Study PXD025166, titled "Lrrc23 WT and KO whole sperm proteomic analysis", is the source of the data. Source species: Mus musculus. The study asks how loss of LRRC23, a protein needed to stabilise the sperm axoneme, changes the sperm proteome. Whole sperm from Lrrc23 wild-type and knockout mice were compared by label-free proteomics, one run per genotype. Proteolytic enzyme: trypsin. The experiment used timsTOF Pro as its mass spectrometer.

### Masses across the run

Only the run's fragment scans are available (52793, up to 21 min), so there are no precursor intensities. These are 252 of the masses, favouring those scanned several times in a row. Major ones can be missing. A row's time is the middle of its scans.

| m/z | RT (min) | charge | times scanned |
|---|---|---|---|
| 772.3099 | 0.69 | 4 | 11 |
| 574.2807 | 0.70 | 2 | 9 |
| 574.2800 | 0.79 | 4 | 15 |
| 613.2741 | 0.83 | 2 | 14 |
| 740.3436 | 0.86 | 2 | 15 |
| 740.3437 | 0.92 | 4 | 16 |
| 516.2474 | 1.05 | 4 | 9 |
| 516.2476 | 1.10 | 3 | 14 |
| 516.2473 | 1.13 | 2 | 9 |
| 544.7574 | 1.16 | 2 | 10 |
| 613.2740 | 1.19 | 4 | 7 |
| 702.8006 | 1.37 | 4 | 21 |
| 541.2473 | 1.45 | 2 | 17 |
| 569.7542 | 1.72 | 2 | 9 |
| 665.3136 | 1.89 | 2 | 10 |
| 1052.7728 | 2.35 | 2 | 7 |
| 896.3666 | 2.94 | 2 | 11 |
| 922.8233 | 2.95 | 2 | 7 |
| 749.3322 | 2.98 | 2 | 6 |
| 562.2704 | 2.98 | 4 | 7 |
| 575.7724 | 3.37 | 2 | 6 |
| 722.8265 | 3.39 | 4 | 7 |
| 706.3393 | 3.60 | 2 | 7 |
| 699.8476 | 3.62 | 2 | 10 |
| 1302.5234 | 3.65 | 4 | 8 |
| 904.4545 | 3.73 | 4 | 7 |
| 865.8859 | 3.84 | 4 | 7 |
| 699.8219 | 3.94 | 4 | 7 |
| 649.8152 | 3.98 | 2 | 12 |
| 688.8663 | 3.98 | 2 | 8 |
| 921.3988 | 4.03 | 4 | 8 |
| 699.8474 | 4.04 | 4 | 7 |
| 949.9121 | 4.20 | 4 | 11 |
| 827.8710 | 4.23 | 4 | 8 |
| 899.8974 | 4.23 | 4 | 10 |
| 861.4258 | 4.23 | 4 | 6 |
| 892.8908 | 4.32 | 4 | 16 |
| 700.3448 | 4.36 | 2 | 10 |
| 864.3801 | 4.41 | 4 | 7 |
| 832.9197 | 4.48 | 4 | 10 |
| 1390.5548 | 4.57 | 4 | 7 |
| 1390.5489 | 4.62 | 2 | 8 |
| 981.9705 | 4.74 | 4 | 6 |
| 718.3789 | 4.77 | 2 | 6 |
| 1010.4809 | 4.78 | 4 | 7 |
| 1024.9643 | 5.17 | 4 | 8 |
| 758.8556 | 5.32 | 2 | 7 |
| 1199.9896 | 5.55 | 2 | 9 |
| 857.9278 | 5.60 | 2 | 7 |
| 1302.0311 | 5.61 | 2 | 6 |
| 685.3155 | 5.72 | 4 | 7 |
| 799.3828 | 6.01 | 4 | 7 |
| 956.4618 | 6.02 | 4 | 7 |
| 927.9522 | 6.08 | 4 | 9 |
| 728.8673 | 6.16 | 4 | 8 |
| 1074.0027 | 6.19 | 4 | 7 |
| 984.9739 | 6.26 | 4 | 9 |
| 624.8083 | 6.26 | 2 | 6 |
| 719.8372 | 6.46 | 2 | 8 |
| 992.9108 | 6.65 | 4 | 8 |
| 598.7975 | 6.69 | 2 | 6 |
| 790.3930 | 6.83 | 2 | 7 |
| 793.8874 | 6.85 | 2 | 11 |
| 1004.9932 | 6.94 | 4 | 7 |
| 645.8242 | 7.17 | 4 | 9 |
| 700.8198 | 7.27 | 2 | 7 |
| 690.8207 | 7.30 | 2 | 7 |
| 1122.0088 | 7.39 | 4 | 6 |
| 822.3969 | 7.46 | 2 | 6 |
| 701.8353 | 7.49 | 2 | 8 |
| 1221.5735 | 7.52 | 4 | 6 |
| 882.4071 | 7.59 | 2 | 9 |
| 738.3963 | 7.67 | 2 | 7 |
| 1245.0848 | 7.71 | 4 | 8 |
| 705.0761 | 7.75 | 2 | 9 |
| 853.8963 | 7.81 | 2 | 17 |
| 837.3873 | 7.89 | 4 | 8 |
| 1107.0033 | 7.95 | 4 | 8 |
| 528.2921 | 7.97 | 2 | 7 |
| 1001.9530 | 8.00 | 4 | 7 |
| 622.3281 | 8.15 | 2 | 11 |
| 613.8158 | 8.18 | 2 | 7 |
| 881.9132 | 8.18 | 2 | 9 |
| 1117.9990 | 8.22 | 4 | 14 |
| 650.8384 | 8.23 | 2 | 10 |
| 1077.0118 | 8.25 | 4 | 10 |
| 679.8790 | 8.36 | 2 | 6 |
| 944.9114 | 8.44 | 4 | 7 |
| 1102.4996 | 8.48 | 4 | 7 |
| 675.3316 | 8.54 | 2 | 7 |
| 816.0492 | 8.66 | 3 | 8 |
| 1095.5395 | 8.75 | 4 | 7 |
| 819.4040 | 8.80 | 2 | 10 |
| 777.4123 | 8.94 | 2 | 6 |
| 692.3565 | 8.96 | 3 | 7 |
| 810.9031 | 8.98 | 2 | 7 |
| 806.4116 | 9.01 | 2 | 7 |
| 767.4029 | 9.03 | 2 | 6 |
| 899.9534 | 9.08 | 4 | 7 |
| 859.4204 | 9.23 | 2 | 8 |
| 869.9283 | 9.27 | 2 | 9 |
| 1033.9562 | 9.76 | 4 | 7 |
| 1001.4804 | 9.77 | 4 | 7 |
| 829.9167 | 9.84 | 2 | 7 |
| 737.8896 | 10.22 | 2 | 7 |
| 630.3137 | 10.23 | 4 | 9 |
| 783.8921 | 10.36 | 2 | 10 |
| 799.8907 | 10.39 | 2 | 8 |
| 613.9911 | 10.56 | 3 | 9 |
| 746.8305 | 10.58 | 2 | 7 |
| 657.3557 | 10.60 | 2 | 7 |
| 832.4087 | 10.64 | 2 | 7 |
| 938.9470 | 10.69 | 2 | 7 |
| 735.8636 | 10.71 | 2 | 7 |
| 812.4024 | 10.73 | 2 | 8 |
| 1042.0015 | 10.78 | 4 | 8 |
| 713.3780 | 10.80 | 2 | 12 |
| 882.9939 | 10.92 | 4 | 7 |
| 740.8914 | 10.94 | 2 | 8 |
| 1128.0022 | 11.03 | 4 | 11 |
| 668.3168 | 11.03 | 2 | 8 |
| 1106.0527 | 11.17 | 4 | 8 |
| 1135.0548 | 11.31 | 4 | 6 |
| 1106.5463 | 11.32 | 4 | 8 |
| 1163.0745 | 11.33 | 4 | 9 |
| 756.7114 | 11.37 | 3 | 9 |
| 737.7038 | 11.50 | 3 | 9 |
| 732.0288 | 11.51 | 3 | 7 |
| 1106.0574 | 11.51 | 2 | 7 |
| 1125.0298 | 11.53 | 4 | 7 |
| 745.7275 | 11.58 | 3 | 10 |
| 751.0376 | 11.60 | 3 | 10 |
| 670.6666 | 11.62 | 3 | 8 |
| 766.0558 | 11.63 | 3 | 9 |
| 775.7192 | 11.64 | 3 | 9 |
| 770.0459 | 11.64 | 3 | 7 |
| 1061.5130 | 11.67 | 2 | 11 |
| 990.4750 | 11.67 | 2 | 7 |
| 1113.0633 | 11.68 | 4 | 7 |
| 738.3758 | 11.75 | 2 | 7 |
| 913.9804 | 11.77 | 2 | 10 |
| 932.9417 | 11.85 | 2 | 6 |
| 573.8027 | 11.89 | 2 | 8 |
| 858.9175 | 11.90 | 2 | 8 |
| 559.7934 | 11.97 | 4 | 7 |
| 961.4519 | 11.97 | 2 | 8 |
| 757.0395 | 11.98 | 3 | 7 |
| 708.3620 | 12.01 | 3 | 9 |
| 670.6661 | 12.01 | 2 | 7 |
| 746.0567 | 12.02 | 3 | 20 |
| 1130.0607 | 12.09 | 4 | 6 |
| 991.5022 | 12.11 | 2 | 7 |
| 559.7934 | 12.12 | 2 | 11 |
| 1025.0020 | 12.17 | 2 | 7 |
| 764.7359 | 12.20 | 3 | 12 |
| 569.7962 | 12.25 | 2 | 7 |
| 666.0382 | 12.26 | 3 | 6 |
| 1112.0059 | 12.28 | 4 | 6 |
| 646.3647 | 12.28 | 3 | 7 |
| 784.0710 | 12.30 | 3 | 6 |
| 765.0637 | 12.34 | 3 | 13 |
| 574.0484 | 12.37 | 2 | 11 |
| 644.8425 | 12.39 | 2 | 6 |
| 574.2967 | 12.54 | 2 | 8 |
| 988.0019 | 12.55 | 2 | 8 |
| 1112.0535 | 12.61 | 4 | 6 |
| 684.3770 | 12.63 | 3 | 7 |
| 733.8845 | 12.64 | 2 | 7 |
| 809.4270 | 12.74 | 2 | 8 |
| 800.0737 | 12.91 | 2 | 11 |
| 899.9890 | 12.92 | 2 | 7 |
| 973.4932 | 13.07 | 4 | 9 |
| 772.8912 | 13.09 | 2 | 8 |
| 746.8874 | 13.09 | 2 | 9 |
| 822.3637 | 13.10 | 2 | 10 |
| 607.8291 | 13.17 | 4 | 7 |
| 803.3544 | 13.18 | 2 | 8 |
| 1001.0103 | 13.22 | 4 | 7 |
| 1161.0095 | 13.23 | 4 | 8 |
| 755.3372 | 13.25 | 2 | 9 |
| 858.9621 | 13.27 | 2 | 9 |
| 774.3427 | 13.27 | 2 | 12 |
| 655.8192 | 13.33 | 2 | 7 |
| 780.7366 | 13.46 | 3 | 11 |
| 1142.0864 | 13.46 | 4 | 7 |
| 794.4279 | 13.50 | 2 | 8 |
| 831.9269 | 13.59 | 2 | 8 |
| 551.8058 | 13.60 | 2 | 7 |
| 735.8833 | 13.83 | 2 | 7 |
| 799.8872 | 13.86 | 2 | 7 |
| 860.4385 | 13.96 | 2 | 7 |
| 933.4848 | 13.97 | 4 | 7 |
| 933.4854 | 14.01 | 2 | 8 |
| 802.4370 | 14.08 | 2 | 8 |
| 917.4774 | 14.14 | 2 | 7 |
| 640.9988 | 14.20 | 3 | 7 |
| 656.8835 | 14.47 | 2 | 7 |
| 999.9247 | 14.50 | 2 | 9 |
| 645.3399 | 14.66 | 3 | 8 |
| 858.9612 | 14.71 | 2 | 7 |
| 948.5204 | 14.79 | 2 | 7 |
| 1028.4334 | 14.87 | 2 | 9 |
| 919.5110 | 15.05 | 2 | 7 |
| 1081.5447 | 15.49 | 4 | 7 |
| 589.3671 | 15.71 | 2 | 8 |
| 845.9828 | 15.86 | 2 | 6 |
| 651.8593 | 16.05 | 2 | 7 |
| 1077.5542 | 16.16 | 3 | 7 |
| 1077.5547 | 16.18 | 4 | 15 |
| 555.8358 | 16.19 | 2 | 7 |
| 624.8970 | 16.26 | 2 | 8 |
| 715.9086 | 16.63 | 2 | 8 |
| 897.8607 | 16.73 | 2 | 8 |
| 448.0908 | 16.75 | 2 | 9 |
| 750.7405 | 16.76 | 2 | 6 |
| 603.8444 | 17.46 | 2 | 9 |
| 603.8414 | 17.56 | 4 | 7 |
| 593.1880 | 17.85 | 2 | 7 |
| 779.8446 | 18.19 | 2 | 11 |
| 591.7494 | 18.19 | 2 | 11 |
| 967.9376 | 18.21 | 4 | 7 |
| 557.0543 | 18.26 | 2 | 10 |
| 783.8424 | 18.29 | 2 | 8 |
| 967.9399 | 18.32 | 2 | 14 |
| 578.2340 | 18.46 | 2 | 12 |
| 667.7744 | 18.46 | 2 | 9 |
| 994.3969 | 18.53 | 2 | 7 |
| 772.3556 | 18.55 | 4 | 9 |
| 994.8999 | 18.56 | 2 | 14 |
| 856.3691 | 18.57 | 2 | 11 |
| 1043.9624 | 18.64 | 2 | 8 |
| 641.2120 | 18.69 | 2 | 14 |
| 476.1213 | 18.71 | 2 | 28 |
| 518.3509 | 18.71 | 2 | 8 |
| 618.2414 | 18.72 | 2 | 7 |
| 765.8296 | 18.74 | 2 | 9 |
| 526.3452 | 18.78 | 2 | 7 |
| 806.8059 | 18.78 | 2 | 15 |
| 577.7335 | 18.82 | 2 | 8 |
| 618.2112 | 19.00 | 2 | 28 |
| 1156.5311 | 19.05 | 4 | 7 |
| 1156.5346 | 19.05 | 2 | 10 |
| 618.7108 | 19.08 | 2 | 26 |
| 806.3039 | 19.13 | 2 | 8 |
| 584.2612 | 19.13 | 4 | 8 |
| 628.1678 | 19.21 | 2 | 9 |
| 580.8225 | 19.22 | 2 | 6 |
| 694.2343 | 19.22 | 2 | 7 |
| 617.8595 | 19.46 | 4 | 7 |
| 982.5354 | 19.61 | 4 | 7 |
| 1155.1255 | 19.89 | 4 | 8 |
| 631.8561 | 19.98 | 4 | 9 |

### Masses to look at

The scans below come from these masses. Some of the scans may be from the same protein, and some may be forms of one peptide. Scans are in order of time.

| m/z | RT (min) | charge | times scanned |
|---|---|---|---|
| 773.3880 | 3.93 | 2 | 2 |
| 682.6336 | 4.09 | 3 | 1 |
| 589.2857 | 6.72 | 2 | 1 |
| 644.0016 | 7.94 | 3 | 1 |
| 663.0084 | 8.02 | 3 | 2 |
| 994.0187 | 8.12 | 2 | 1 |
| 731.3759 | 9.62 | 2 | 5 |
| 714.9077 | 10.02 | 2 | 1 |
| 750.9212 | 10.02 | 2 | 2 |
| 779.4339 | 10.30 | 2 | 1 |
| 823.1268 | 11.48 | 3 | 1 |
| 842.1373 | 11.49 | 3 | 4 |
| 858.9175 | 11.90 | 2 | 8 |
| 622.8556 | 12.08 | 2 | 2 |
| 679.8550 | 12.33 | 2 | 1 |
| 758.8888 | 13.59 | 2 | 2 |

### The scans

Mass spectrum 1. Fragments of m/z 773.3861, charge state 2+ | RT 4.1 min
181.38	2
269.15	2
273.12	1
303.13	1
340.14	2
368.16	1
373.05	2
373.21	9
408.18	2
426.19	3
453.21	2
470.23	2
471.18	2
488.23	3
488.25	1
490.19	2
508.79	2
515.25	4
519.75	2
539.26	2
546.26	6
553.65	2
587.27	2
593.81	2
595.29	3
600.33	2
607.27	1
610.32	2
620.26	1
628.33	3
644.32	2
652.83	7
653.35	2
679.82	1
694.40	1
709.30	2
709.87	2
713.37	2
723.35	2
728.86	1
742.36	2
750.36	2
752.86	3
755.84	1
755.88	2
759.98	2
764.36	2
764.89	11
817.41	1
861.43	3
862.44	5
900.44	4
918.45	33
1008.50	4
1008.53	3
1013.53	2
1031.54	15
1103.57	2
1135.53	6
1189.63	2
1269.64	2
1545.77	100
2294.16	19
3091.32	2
Peak assignments: 373.21 = y3 +PEK | 488.23 = y4 +D | 861.43 = y7 +TSK(+57.02) | 918.45 = y8 +G | 1031.54 = y9 +I | 1189.63 = y11 +SA | 515.25 = b5 | 628.33 = b6 +I | 470.23 = y4-H2O | 900.44 = y8-H2O | 1013.53 = y9-H2O | 426.19 = b4-H2O | 610.32 = b6-H2O | 764.89 = parent-NH3²⁺ | 273.12 = internal NSA
Peptide candidates:
1) ELNSAIGTSK(+57.02)DPEK (40%)

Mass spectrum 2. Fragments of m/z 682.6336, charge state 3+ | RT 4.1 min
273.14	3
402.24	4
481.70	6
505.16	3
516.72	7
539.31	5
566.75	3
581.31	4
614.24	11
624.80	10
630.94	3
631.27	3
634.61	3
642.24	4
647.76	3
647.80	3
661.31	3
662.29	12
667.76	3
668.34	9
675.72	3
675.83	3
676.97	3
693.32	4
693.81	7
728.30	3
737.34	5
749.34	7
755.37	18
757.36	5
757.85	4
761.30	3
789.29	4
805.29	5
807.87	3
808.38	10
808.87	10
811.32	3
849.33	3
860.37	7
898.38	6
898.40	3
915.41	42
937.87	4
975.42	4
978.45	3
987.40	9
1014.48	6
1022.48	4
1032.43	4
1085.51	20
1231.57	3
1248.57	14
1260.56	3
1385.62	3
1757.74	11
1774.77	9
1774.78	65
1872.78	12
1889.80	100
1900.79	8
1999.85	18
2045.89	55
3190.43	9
Peak assignments: 402.24 = y3 +QVR | 539.31 = y4 +H | 668.34 = y5 +E | 755.37 = y6 +S | 915.41 = y7 +C(+57.02) | 1014.48 = y8 +V | 1085.51 = y9 +A | 1248.57 = y10 +Y | 624.80 = y10²⁺ | 1385.62 = y11 +H | 693.32 = y11²⁺ | 757.36 = y12²⁺ +Q | 807.87 = y13²⁺ +T | 1774.78 = y14 +C(+57.02) | 1889.80 = y15 +D | 1032.43 = b8 | 516.72 = b8²⁺ | 898.38 = y7-NH3 | 1231.57 = y10-NH3 | 1757.74 = y14-NH3 | 1872.78 = y15-NH3 | 676.97 = parent-NH3³⁺ | 2045.89 = parent
Peptide candidates:
1) (+57.02)-VDC(+57.02)TQHYAVC(+57.02)SEHQVR (80%)
2) VD(+57.02)C(+57.02)TQHYAVC(+57.02)SEHQVR (5%)
Same sequence; the site is what is uncertain.

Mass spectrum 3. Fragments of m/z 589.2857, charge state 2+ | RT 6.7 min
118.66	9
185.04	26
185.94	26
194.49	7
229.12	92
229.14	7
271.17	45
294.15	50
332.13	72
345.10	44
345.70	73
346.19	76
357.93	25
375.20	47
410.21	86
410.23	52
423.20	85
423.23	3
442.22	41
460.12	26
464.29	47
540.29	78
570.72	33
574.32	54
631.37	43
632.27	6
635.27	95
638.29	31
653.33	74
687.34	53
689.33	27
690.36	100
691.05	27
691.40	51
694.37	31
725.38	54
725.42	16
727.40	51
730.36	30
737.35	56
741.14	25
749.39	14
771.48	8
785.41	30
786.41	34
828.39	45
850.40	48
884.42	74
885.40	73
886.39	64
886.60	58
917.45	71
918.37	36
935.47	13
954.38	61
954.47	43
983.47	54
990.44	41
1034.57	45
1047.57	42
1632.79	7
Peak assignments: nothing assigned
Peptide candidates: no reliable match

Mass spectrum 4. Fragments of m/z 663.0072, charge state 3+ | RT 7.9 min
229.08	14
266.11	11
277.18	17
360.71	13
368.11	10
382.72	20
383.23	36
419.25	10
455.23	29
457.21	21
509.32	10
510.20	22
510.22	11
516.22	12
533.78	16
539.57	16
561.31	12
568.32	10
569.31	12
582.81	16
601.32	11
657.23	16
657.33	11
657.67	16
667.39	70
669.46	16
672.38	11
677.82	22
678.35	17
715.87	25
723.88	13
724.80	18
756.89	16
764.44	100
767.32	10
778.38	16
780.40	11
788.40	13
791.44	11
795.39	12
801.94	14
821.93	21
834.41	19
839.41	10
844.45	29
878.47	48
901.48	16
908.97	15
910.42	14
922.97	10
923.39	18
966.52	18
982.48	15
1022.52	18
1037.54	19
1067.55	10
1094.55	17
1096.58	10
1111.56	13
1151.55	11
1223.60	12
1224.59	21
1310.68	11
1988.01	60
Peak assignments: 455.23 = y3 +H(+57.02)NK | 568.32 = y4 +L | 667.39 = y5 +V | 764.44 = y6 +P | 382.72 = y6²⁺ | 1022.52 = y8 +EE | 723.88 = y12²⁺ | 844.45 = y14²⁺ +IQ | 678.35 = b6 | 791.44 = b7 +I | 878.47 = b8 +S | 1094.55 = b10 +SE | 1223.60 = b11 +E | 657.33 = parent-NH3³⁺
Peptide candidates:
1) GELIQHISSEEPVLH(+57.02)NK (70%)

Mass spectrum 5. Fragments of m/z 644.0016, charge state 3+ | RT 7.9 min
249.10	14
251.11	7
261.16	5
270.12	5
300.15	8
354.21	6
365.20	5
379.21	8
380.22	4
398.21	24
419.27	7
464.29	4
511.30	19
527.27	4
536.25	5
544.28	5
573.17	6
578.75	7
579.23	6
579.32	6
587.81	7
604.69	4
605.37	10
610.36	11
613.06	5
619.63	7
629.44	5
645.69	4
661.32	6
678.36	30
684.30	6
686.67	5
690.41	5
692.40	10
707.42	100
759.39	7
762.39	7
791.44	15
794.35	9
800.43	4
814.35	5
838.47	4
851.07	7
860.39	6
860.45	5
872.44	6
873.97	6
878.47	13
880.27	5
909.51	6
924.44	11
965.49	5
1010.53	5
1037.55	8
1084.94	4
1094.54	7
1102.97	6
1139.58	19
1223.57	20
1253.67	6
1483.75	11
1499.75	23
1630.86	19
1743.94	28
Peak assignments: 261.16 = y2 +NK | 398.21 = y3 +H | 511.30 = y4 +L | 610.36 = y5 +V | 707.42 = y6 +P | 354.21 = y6²⁺ | 1139.58 = y10 | 759.39 = y13²⁺ +QHI | 1630.86 = y14 +I | 1743.94 = y15 +L | 300.15 = b3 +GEL | 678.36 = b6 +IQH | 791.44 = b7 +I | 878.47 = b8 +S | 965.49 = b9 +S | 1094.54 = b10 +E | 1223.57 = b11 +E | 1499.75 = y13-H2O | 661.32 = b6-NH3 | 860.45 = b8-H2O | 379.21 = internal IQH
Peptide candidates:
1) GELIQHISSEEPVLHNK (99%)

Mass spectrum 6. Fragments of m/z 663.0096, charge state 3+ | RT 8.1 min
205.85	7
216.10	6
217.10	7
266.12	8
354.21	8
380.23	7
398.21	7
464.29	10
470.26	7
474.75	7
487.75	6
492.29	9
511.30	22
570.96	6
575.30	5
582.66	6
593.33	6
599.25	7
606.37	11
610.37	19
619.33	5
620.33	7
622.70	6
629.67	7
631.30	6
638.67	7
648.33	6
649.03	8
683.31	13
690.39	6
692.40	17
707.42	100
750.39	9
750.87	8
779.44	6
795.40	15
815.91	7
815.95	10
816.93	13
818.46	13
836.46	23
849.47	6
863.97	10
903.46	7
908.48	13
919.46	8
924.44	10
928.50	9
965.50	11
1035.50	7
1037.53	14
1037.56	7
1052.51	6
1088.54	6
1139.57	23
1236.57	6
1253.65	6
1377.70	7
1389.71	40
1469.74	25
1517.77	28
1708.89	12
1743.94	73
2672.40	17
Against scan 5, this peptide measures about 57.02 Da heavier. Shared peaks include scan 5's y3, y4, y5, y6, y6²⁺, y10 and y15.
Peak assignments: 398.21 = y3 +HNK | 511.30 = y4 +L | 610.37 = y5 +V | 707.42 = y6 +P | 354.21 = y6²⁺ | 836.46 = y7 +E | 965.50 = y8 +E | 1139.57 = y10 +SS | 1389.71 = y12 +HI | 1517.77 = y13 +Q | 1743.94 = y15 +LI | 470.26 = b4 | 795.40 = b14²⁺ | 593.33 = y5-NH3 | 690.39 = y6-NH3 | 818.46 = y7-H2O | 1035.50 = y9-NH3 | 750.39 = y13-H2O²⁺ | 750.87 = y13-NH3²⁺ | 216.10 = a2 | 266.12 = internal QH | 492.29 = internal LIQH
Peptide candidates:
1) (+57.02)-GELIQHISSEEPVLHNK (70%)

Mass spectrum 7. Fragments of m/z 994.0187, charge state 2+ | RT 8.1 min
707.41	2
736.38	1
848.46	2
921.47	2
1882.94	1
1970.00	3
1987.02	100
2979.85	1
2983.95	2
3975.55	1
Peak assignments: 707.41 = y6 | 848.46 = b7 | 1987.02 = parent
Peptide candidates:
1) (+57.02)-GELIQHISSEEPVLHNK (20%)
2) GELIQH(+57.02)ISSEEPVLHNK (5%)
Same sequence; the site is what is uncertain.

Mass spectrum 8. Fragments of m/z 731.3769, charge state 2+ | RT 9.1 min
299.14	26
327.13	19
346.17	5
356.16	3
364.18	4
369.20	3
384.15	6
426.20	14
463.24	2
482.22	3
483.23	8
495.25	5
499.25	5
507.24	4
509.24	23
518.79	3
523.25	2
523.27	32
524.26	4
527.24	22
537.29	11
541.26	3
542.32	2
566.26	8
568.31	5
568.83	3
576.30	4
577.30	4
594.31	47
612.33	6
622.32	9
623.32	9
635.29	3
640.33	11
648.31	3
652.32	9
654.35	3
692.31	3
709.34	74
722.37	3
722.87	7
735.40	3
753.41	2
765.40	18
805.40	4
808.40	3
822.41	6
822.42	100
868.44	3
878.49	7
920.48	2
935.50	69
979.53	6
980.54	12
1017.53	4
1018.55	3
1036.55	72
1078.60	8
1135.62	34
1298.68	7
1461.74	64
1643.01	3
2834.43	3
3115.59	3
Peak assignments: 369.20 = y2 +H(+57.02)R | 523.27 = y4 +PG | 594.31 = y5 +A | 709.34 = y6 +D | 822.42 = y7 +I | 935.50 = y8 +I | 1135.62 = y10 +VT | 568.31 = y10²⁺ | 1298.68 = y11 +Y | 327.13 = b2 +YY | 426.20 = b3 +V | 527.24 = b4 +T | 640.33 = b5 +I | 753.41 = b6 +I | 868.44 = b7 +D | 692.31 = y6-NH3 | 805.40 = y7-NH3 | 1018.55 = y9-H2O | 509.24 = b4-H2O | 622.32 = b5-H2O | 735.40 = b6-H2O | 299.14 = a2 | 499.25 = a4 | 612.33 = a5 | 722.37 = parent-H2O²⁺ | 722.87 = parent-NH3²⁺ | 1461.74 = parent | 346.17 = internal YVT-H2O | 364.18 = internal YVT
Peptide candidates:
1) YYVTIIDAPGH(+57.02)R (70%)

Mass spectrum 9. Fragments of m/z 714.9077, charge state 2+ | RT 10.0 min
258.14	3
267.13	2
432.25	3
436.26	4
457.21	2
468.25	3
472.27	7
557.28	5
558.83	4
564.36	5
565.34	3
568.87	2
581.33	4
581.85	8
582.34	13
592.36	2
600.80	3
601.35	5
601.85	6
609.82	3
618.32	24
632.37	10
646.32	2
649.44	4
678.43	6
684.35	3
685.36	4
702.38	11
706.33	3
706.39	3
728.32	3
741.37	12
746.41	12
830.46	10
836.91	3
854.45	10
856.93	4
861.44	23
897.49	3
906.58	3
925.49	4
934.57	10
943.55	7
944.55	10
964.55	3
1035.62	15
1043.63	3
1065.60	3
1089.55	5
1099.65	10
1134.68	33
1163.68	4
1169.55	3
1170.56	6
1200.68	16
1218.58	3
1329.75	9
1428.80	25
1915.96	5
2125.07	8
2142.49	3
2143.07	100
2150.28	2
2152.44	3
Peak assignments: 702.38 = y7 | 830.46 = y8 +K | 943.55 = y9 +L | 1099.65 = y11 +GV | 1200.68 = y12 +T | 1329.75 = y13 +E | 468.25 = b5-H2O | 581.33 = b6-H2O | 432.25 = b9-H2O²⁺ | 706.39 = parent-NH3²⁺ | 1428.80 = parent
Peptide candidates:
1) VETGVLKPGMVVTV (90%)

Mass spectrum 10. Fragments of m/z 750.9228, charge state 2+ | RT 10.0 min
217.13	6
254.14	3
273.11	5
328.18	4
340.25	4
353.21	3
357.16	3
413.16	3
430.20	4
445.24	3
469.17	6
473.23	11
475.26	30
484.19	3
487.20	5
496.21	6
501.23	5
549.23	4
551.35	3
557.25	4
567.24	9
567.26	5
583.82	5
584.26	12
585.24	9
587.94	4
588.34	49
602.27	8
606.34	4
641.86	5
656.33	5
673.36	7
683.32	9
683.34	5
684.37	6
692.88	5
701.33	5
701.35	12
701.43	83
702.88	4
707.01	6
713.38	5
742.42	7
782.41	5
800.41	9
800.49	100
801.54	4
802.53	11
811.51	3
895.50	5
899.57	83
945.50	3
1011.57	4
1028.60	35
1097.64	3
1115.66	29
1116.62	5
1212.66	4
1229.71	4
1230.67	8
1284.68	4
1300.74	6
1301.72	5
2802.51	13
Peak assignments: 475.26 = y5 | 588.34 = y6 +I | 701.43 = y7 +I | 800.49 = y8 +V | 899.57 = y9 +V | 1028.60 = y10 +E | 1115.66 = y11 +S | 1300.74 = y13 +AN | 473.23 = b5 | 602.27 = b6 +E | 701.35 = b7 +V | 800.41 = b8 +V | 1011.57 = y10-NH3 | 1097.64 = y11-H2O | 1212.66 = y12-NH3 | 606.34 = y12-H2O²⁺ | 641.86 = y13-H2O²⁺ | 692.88 = y14-NH3²⁺ | 584.26 = b6-H2O | 585.24 = b6-NH3 | 683.34 = b7-H2O | 782.41 = b8-H2O | 895.50 = b9-H2O | 445.24 = a5 | 742.42 = parent-NH3²⁺
Peptide candidates:
1) VTANSEVVIITAGAR (99%)

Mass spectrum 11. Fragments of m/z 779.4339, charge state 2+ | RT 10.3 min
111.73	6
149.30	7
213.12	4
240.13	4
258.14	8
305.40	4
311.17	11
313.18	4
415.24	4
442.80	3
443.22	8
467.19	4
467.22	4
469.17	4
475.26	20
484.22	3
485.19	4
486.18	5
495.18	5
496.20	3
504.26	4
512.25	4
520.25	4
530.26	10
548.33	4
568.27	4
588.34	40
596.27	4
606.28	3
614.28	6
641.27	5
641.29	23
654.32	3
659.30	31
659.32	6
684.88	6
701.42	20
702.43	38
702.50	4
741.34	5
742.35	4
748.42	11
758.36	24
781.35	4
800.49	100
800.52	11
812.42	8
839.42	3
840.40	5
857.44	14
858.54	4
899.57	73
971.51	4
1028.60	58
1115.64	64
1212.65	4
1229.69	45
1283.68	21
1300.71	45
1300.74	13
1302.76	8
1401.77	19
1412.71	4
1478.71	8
Against scan 10, this peptide measures about 57.02 Da heavier. Shared peaks include scan 10's y5, y6, y7, y8, y9, y10, y11 and y13. Shifted by that mass: scan 10's b5 to 530.26, b6 to 659.30, b7 to 758.36, b8 to 857.44.
Peak assignments: 475.26 = y5 | 588.34 = y6 +I | 701.42 = y7 +I | 800.49 = y8 +V | 899.57 = y9 +V | 1028.60 = y10 +E | 1115.64 = y11 +S | 1229.69 = y12 +N | 1300.71 = y13 +A | 1401.77 = y14 +T | 258.14 = b2 +(+57.02)-VT | 443.22 = b4 +AN | 530.26 = b5 +S | 659.30 = b6 +E | 758.36 = b7 +V | 857.44 = b8 +V | 1212.65 = y12-NH3 | 1283.68 = y13-NH3 | 240.13 = b2-H2O | 311.17 = b3-H2O | 512.25 = b5-H2O | 641.29 = b6-H2O | 741.34 = b7-NH3 | 839.42 = b8-H2O | 840.40 = b8-NH3
Peptide candidates:
1) (+57.02)-VTANSEVVIITAGAR (80%)

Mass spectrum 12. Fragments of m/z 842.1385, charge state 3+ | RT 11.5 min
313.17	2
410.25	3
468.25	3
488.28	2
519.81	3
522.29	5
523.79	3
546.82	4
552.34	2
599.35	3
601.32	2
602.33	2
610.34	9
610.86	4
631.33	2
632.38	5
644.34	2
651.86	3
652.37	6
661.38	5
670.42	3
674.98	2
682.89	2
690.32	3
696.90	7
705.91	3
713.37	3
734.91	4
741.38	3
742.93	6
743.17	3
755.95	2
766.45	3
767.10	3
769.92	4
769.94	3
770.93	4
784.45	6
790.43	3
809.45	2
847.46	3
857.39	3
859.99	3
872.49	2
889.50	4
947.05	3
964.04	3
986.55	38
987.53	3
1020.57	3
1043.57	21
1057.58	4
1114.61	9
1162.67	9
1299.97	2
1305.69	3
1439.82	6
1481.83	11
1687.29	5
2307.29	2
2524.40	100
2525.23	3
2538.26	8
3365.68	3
Peak assignments: 790.43 = y7 | 889.50 = y8 +V | 986.55 = y9 +P | 1057.58 = y10 +A | 784.45 = b7 | 769.94 = b15²⁺ | 766.45 = b7-H2O | 809.45 = b16-H2O²⁺ | 2524.40 = parent
Peptide candidates:
1) (+57.02)-VETGVLKPGMVVTVAPVNVTTEVK (15%)
2) VETGVLK(+57.02)PGMVVTVAPVNVTTEVK (10%)
Same sequence; the site is what is uncertain.

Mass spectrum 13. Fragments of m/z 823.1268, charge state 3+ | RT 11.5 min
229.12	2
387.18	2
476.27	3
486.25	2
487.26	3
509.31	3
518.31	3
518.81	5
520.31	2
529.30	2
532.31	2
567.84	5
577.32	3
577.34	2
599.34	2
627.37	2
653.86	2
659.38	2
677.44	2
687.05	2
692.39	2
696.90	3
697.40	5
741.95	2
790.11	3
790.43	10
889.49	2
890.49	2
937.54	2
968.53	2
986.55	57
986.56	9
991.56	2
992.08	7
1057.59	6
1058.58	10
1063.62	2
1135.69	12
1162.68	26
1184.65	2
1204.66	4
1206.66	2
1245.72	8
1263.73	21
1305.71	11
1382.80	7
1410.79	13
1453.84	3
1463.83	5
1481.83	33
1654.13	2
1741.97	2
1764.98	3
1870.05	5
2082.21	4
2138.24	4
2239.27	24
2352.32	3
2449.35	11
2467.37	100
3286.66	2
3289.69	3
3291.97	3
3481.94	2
Peak assignments: 476.27 = y4 | 577.32 = y5 +T | 790.43 = y7 +NV | 889.49 = y8 +V | 986.55 = y9 +P | 1057.59 = y10 +A | 529.30 = y10²⁺ | 991.56 = y19²⁺ | 2138.24 = y21 +GV | 2239.27 = y22 +T | 1184.65 = y23²⁺ +E | 229.12 = b2 +VE | 387.18 = b4 +TG | 486.25 = b5 +V | 599.34 = b6 +L | 1410.79 = b14 | 1481.83 = b15 +A | 968.53 = y9-H2O | 696.90 = b14-H2O²⁺ | 697.40 = b14-NH3²⁺ | 1463.83 = b15-H2O | 937.54 = b19-NH3²⁺ | 1382.80 = a14 | 1453.84 = a15 | 2467.37 = parent
Peptide candidates:
1) VETGVLKPGMVVTVAPVNVTTEVK (99%)

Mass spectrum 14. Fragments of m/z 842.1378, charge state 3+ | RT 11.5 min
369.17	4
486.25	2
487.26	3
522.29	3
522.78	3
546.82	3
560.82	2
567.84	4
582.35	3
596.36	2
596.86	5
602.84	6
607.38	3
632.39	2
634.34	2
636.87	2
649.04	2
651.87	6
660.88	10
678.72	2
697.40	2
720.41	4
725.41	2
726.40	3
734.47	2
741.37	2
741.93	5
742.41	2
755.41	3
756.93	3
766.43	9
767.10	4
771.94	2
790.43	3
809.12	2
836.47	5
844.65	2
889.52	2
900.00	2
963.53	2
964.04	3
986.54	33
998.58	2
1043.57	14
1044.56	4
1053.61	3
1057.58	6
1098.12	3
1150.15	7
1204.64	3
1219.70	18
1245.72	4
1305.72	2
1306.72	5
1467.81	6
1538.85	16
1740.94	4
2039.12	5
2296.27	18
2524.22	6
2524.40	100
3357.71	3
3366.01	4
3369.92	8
Peak assignments: nothing assigned
Peptide candidates: unknown

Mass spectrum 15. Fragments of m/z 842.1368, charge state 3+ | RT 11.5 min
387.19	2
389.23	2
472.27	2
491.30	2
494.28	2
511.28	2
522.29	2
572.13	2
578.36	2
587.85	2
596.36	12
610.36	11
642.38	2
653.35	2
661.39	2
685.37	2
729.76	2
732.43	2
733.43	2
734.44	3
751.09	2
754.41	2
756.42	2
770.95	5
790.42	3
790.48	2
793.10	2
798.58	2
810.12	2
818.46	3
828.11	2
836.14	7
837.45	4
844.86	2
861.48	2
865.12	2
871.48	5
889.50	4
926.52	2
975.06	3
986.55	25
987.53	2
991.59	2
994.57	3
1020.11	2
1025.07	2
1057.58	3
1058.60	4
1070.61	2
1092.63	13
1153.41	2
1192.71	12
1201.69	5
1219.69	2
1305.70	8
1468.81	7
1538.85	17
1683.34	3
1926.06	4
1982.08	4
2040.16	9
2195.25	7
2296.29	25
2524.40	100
Peak assignments: 790.42 = y7 | 889.50 = y8 +V | 986.55 = y9 +P | 1057.58 = y10 +A | 387.19 = b3 +(+57.02)-VET | 1538.85 = b15 | 818.46 = b16²⁺ +P | 1025.07 = b20²⁺ | 871.48 = y8-H2O | 926.52 = y18-NH3²⁺ | 836.14 = parent-H2O³⁺ | 2524.40 = parent
Peptide candidates:
1) (+57.02)-VETGVLKPGMVVTVAPVNVTTEVK (20%)
2) VETGVLKPGM(+57.02)VVTVAPVNVTTEVK (15%)
Same sequence; the site is what is uncertain.

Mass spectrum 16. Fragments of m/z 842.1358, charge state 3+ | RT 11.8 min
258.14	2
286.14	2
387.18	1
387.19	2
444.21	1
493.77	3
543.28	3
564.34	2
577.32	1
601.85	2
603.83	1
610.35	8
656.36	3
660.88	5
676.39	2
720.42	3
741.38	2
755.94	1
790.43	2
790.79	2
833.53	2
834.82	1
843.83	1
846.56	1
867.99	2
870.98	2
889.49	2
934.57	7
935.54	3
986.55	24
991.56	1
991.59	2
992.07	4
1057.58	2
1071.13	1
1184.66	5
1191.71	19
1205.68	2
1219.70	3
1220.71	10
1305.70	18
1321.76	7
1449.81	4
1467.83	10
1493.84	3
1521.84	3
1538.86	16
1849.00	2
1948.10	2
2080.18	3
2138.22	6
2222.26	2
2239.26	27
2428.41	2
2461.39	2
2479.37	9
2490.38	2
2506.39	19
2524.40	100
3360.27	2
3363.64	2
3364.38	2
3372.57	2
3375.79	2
Compared with scan 13, this peptide measures about 57.03 Da heavier. The peaks in common include scan 13's y7, y8, y9, y10, y19²⁺, y21, y22 and y23²⁺. Moved by the same mass: scan 13's b2 to 286.14, b4 to 444.21, b5 to 543.28, b6 to 656.36, b14 to 1467.83.
Peak assignments: 577.32 = y5 | 676.39 = y6 +V | 790.43 = y7 +N | 889.49 = y8 +V | 986.55 = y9 +P | 493.77 = y9²⁺ | 1057.58 = y10 +A | 870.98 = y17²⁺ | 991.56 = y19²⁺ +LK | 2138.22 = y21 +GV | 2239.26 = y22 +T | 1184.66 = y23²⁺ +E | 286.14 = b2 +(+57.02)-VE | 387.19 = b3 +T | 444.21 = b4 +G | 543.28 = b5 +V | 656.36 = b6 +L | 1467.83 = b14 | 1538.86 = b15 +A | 867.99 = b17²⁺ +PV | 1849.00 = b18 +N | 1948.10 = b19 +V | 2222.26 = y22-NH3 | 1449.81 = b14-H2O | 1521.84 = b15-NH3 | 258.14 = a2 | 2524.40 = parent
Peptide candidates:
1) (+57.02)-VETGVLKPGMVVTVAPVNVTTEVK (90%)

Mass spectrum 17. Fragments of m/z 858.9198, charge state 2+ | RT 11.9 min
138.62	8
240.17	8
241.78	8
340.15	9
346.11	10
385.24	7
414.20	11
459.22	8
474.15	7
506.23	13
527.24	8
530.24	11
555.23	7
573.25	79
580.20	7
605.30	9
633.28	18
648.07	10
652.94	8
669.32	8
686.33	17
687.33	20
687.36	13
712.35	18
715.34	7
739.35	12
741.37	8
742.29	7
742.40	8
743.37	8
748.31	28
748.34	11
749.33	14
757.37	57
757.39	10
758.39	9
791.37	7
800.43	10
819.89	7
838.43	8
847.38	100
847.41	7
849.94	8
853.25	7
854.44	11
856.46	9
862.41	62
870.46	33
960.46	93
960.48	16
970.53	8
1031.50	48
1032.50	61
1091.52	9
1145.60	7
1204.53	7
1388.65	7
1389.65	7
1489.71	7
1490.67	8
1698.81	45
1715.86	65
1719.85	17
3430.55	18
Peak assignments: 633.28 = y5 | 748.31 = y6 +D | 847.38 = y7 +V | 960.46 = y8 +L | 1031.50 = y9 +A | 1388.65 = y12 +DEL | 573.25 = b5 | 686.33 = b6 +L | 757.37 = b7 +A | 739.35 = b7-H2O | 1032.50 = y9 M+1 | 1389.65 = y12 M+1
Peptide candidates:
1) (+57.02)-GLTDELALVDNNEEK (70%)

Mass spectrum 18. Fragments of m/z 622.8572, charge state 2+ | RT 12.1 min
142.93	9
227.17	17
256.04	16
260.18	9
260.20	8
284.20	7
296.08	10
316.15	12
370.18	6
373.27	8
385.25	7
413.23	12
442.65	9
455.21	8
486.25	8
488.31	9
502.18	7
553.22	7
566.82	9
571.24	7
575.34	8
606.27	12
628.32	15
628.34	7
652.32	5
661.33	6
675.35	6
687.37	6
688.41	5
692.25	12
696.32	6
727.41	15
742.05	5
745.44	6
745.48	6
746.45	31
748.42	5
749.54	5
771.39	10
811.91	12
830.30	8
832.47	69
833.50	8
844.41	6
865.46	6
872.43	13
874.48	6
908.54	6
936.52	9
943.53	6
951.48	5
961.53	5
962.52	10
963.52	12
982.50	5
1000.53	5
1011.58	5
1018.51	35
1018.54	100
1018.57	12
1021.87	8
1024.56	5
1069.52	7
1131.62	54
Peak assignments: 260.20 = y2 +IK | 373.27 = y3 +I | 488.31 = y4 +D | 575.34 = y5 +S | 745.44 = y7 +GI | 832.47 = y8 +S | 961.53 = y9 +E | 1018.54 = y10 +G | 1131.62 = y11 +L | 284.20 = b3 +ILG | 413.23 = b4 +E | 872.43 = b9 | 1000.53 = y10-H2O | 385.25 = a4 | 316.15 = internal ISD
Peptide candidates:
1) ILGESGISDIIK (99%)

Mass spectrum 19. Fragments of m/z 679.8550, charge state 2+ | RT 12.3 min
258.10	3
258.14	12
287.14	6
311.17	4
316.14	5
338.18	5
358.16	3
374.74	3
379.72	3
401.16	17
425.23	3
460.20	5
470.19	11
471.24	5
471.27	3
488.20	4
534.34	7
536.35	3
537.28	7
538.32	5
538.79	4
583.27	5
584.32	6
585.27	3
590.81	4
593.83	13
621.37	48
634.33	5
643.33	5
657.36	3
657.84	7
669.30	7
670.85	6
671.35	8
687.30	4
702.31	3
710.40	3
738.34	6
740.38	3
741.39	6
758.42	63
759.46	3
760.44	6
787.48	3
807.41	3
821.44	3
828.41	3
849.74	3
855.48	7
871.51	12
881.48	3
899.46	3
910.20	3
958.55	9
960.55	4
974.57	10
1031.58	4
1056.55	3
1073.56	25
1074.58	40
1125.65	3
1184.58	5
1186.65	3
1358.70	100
Peak assignments: 534.34 = y4 | 621.37 = y5 +S | 758.42 = y6 +H | 379.72 = y6²⁺ | 871.51 = y7 +L | 958.55 = y8 +S | 1073.56 = y9 +D | 537.28 = y9²⁺ | 1186.65 = y10 +L | 593.83 = y10²⁺ | 401.16 = b3 +(+57.02)-DLD | 488.20 = b4 +S | 738.34 = b6 +LH | 1184.58 = b10 | 741.39 = y6-NH3 | 1056.55 = y9-NH3 | 470.19 = b4-H2O | 583.27 = b5-H2O | 258.14 = a2 | 460.20 = a4 | 670.85 = parent-H2O²⁺ | 1358.70 = parent | 338.18 = internal SLH | 671.35 = parent-H2O²⁺ M+1
Peptide candidates:
1) (+57.02)-DLDSLHSFVLR (50%)
2) D(+57.02)LDSLHSFVLR (35%)
Same sequence; the site is what is uncertain.

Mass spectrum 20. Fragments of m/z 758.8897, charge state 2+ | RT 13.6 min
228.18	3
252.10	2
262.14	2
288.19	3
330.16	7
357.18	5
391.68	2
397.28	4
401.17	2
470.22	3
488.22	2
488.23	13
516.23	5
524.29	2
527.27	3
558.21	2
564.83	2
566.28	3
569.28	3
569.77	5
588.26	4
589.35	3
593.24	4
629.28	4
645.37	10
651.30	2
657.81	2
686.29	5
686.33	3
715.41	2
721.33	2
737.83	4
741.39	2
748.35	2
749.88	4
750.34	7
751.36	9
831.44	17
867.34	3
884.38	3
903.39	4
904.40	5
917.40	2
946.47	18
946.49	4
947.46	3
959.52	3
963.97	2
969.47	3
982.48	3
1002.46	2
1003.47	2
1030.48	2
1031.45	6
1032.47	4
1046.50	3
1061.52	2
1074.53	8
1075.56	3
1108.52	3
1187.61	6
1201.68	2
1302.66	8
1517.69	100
Peak assignments: 645.37 = y6 | 831.44 = y7 +W | 946.47 = y8 +D | 1074.53 = y9 +Q | 1187.61 = y10 +L | 1302.66 = y11 +D | 330.16 = b3 +TLD | 686.33 = b6 +LQD | 1030.48 = b9 +WGT | 749.88 = parent-H2O²⁺ | 357.18 = internal DLQ
Peptide candidates:
1) TLDLQDWGTALQR (99%)

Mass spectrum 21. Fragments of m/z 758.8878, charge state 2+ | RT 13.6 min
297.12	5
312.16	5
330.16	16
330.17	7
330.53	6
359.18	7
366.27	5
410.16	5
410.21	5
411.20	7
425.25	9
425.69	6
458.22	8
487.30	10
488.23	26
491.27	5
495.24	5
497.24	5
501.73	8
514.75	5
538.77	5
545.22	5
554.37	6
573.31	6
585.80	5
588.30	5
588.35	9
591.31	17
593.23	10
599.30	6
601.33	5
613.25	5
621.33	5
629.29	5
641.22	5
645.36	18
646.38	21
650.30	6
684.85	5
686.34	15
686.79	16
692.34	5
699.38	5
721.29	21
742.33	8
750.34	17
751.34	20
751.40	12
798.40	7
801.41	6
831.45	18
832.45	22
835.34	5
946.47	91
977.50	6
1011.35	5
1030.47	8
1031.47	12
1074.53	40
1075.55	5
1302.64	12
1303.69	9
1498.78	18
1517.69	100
Same precursor as scan 20 and at about the same time. Recurring here: that scan's b3, b6, b9, y6, y7, y8, y9 and y11.
Peak assignments: 487.30 = y4 | 588.35 = y5 +T | 645.36 = y6 +G | 831.45 = y7 +W | 946.47 = y8 +D | 1074.53 = y9 +Q | 1302.64 = y11 +DL | 330.16 = b3 +TLD | 686.34 = b6 +LQD | 1030.47 = b9 +WGT | 585.80 = y10-NH3²⁺ | 312.16 = b3-H2O
Peptide candidates:
1) TLDLQDWGTALQR (99%)

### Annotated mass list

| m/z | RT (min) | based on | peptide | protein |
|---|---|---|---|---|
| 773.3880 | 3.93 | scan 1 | ELNSAIGTSK(+57.02)DPEK (only a guess) | Ldhal6b, if the peptide is right |
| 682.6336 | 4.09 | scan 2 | (+57.02)-VDC(+57.02)TQHYAVC(+57.02)SEHQVR (site uncertain) | Txndc5 |
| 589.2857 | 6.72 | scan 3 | unknown | - |
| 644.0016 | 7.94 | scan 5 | GELIQHISSEEPVLHNK | Ldhal6b |
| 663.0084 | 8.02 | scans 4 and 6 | GELIQHISSEEPVLH(+57.02)NK (uncertain) | Ldhal6b, if the peptide is right |
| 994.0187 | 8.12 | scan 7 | (+57.02)-GELIQHISSEEPVLHNK (only a guess) | Ldhal6b, if the peptide is right |
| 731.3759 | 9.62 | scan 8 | YYVTIIDAPGH(+57.02)R (uncertain) | Eef1a1, if the peptide is right |
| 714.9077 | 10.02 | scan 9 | VETGVLKPGMVVTV | a variant or close relative of Eef1a1 |
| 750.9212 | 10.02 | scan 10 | VTANSEVVIITAGAR | Ldhal6b |
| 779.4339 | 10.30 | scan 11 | (+57.02)-VTANSEVVIITAGAR (uncertain) | Ldhal6b, if the peptide is right |
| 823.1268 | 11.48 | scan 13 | VETGVLKPGMVVTVAPVNVTTEVK | a variant or close relative of Eef1a1 |
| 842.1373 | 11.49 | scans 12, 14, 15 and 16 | (+57.02)-VETGVLKPGMVVTVAPVNVTTEVK | a variant or close relative of Eef1a1 |
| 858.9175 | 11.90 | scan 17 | (+57.02)-GLTDELALVDNNEEK (uncertain) | Ldhal6b, if the peptide is right |
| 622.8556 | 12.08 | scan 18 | ILGESGISDIIK | Ldhal6b |
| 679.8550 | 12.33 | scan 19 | (+57.02)-DLDSLHSFVLR (site uncertain) | Txndc5 |
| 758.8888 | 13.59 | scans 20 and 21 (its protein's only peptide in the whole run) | TLDLQDWGTALQR | Amhr2 (rests on one peptide) |

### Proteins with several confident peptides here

- Scans 2 and 19: 2 peptides of Thioredoxin domain-containing protein 5 (Txndc5, Q91W90). These scans cover residues 231-246 and 401-411 of its 417 residues.
- Scans 5, 10 and 18: 3 peptides of L-lactate dehydrogenase (Ldhal6b, Q8BVP2). These scans cover residues 56-72, 135-149 and 344-355 of its 382 residues. Scans 1, 4, 6, 7, 11 and 17 may belong here too.
- Scans 9, 13 and 16: 2 peptides of Elongation factor 1-alpha 1 (Eef1a1, P10126) or of its close relatives. Scans 8, 12 and 15 may belong here too.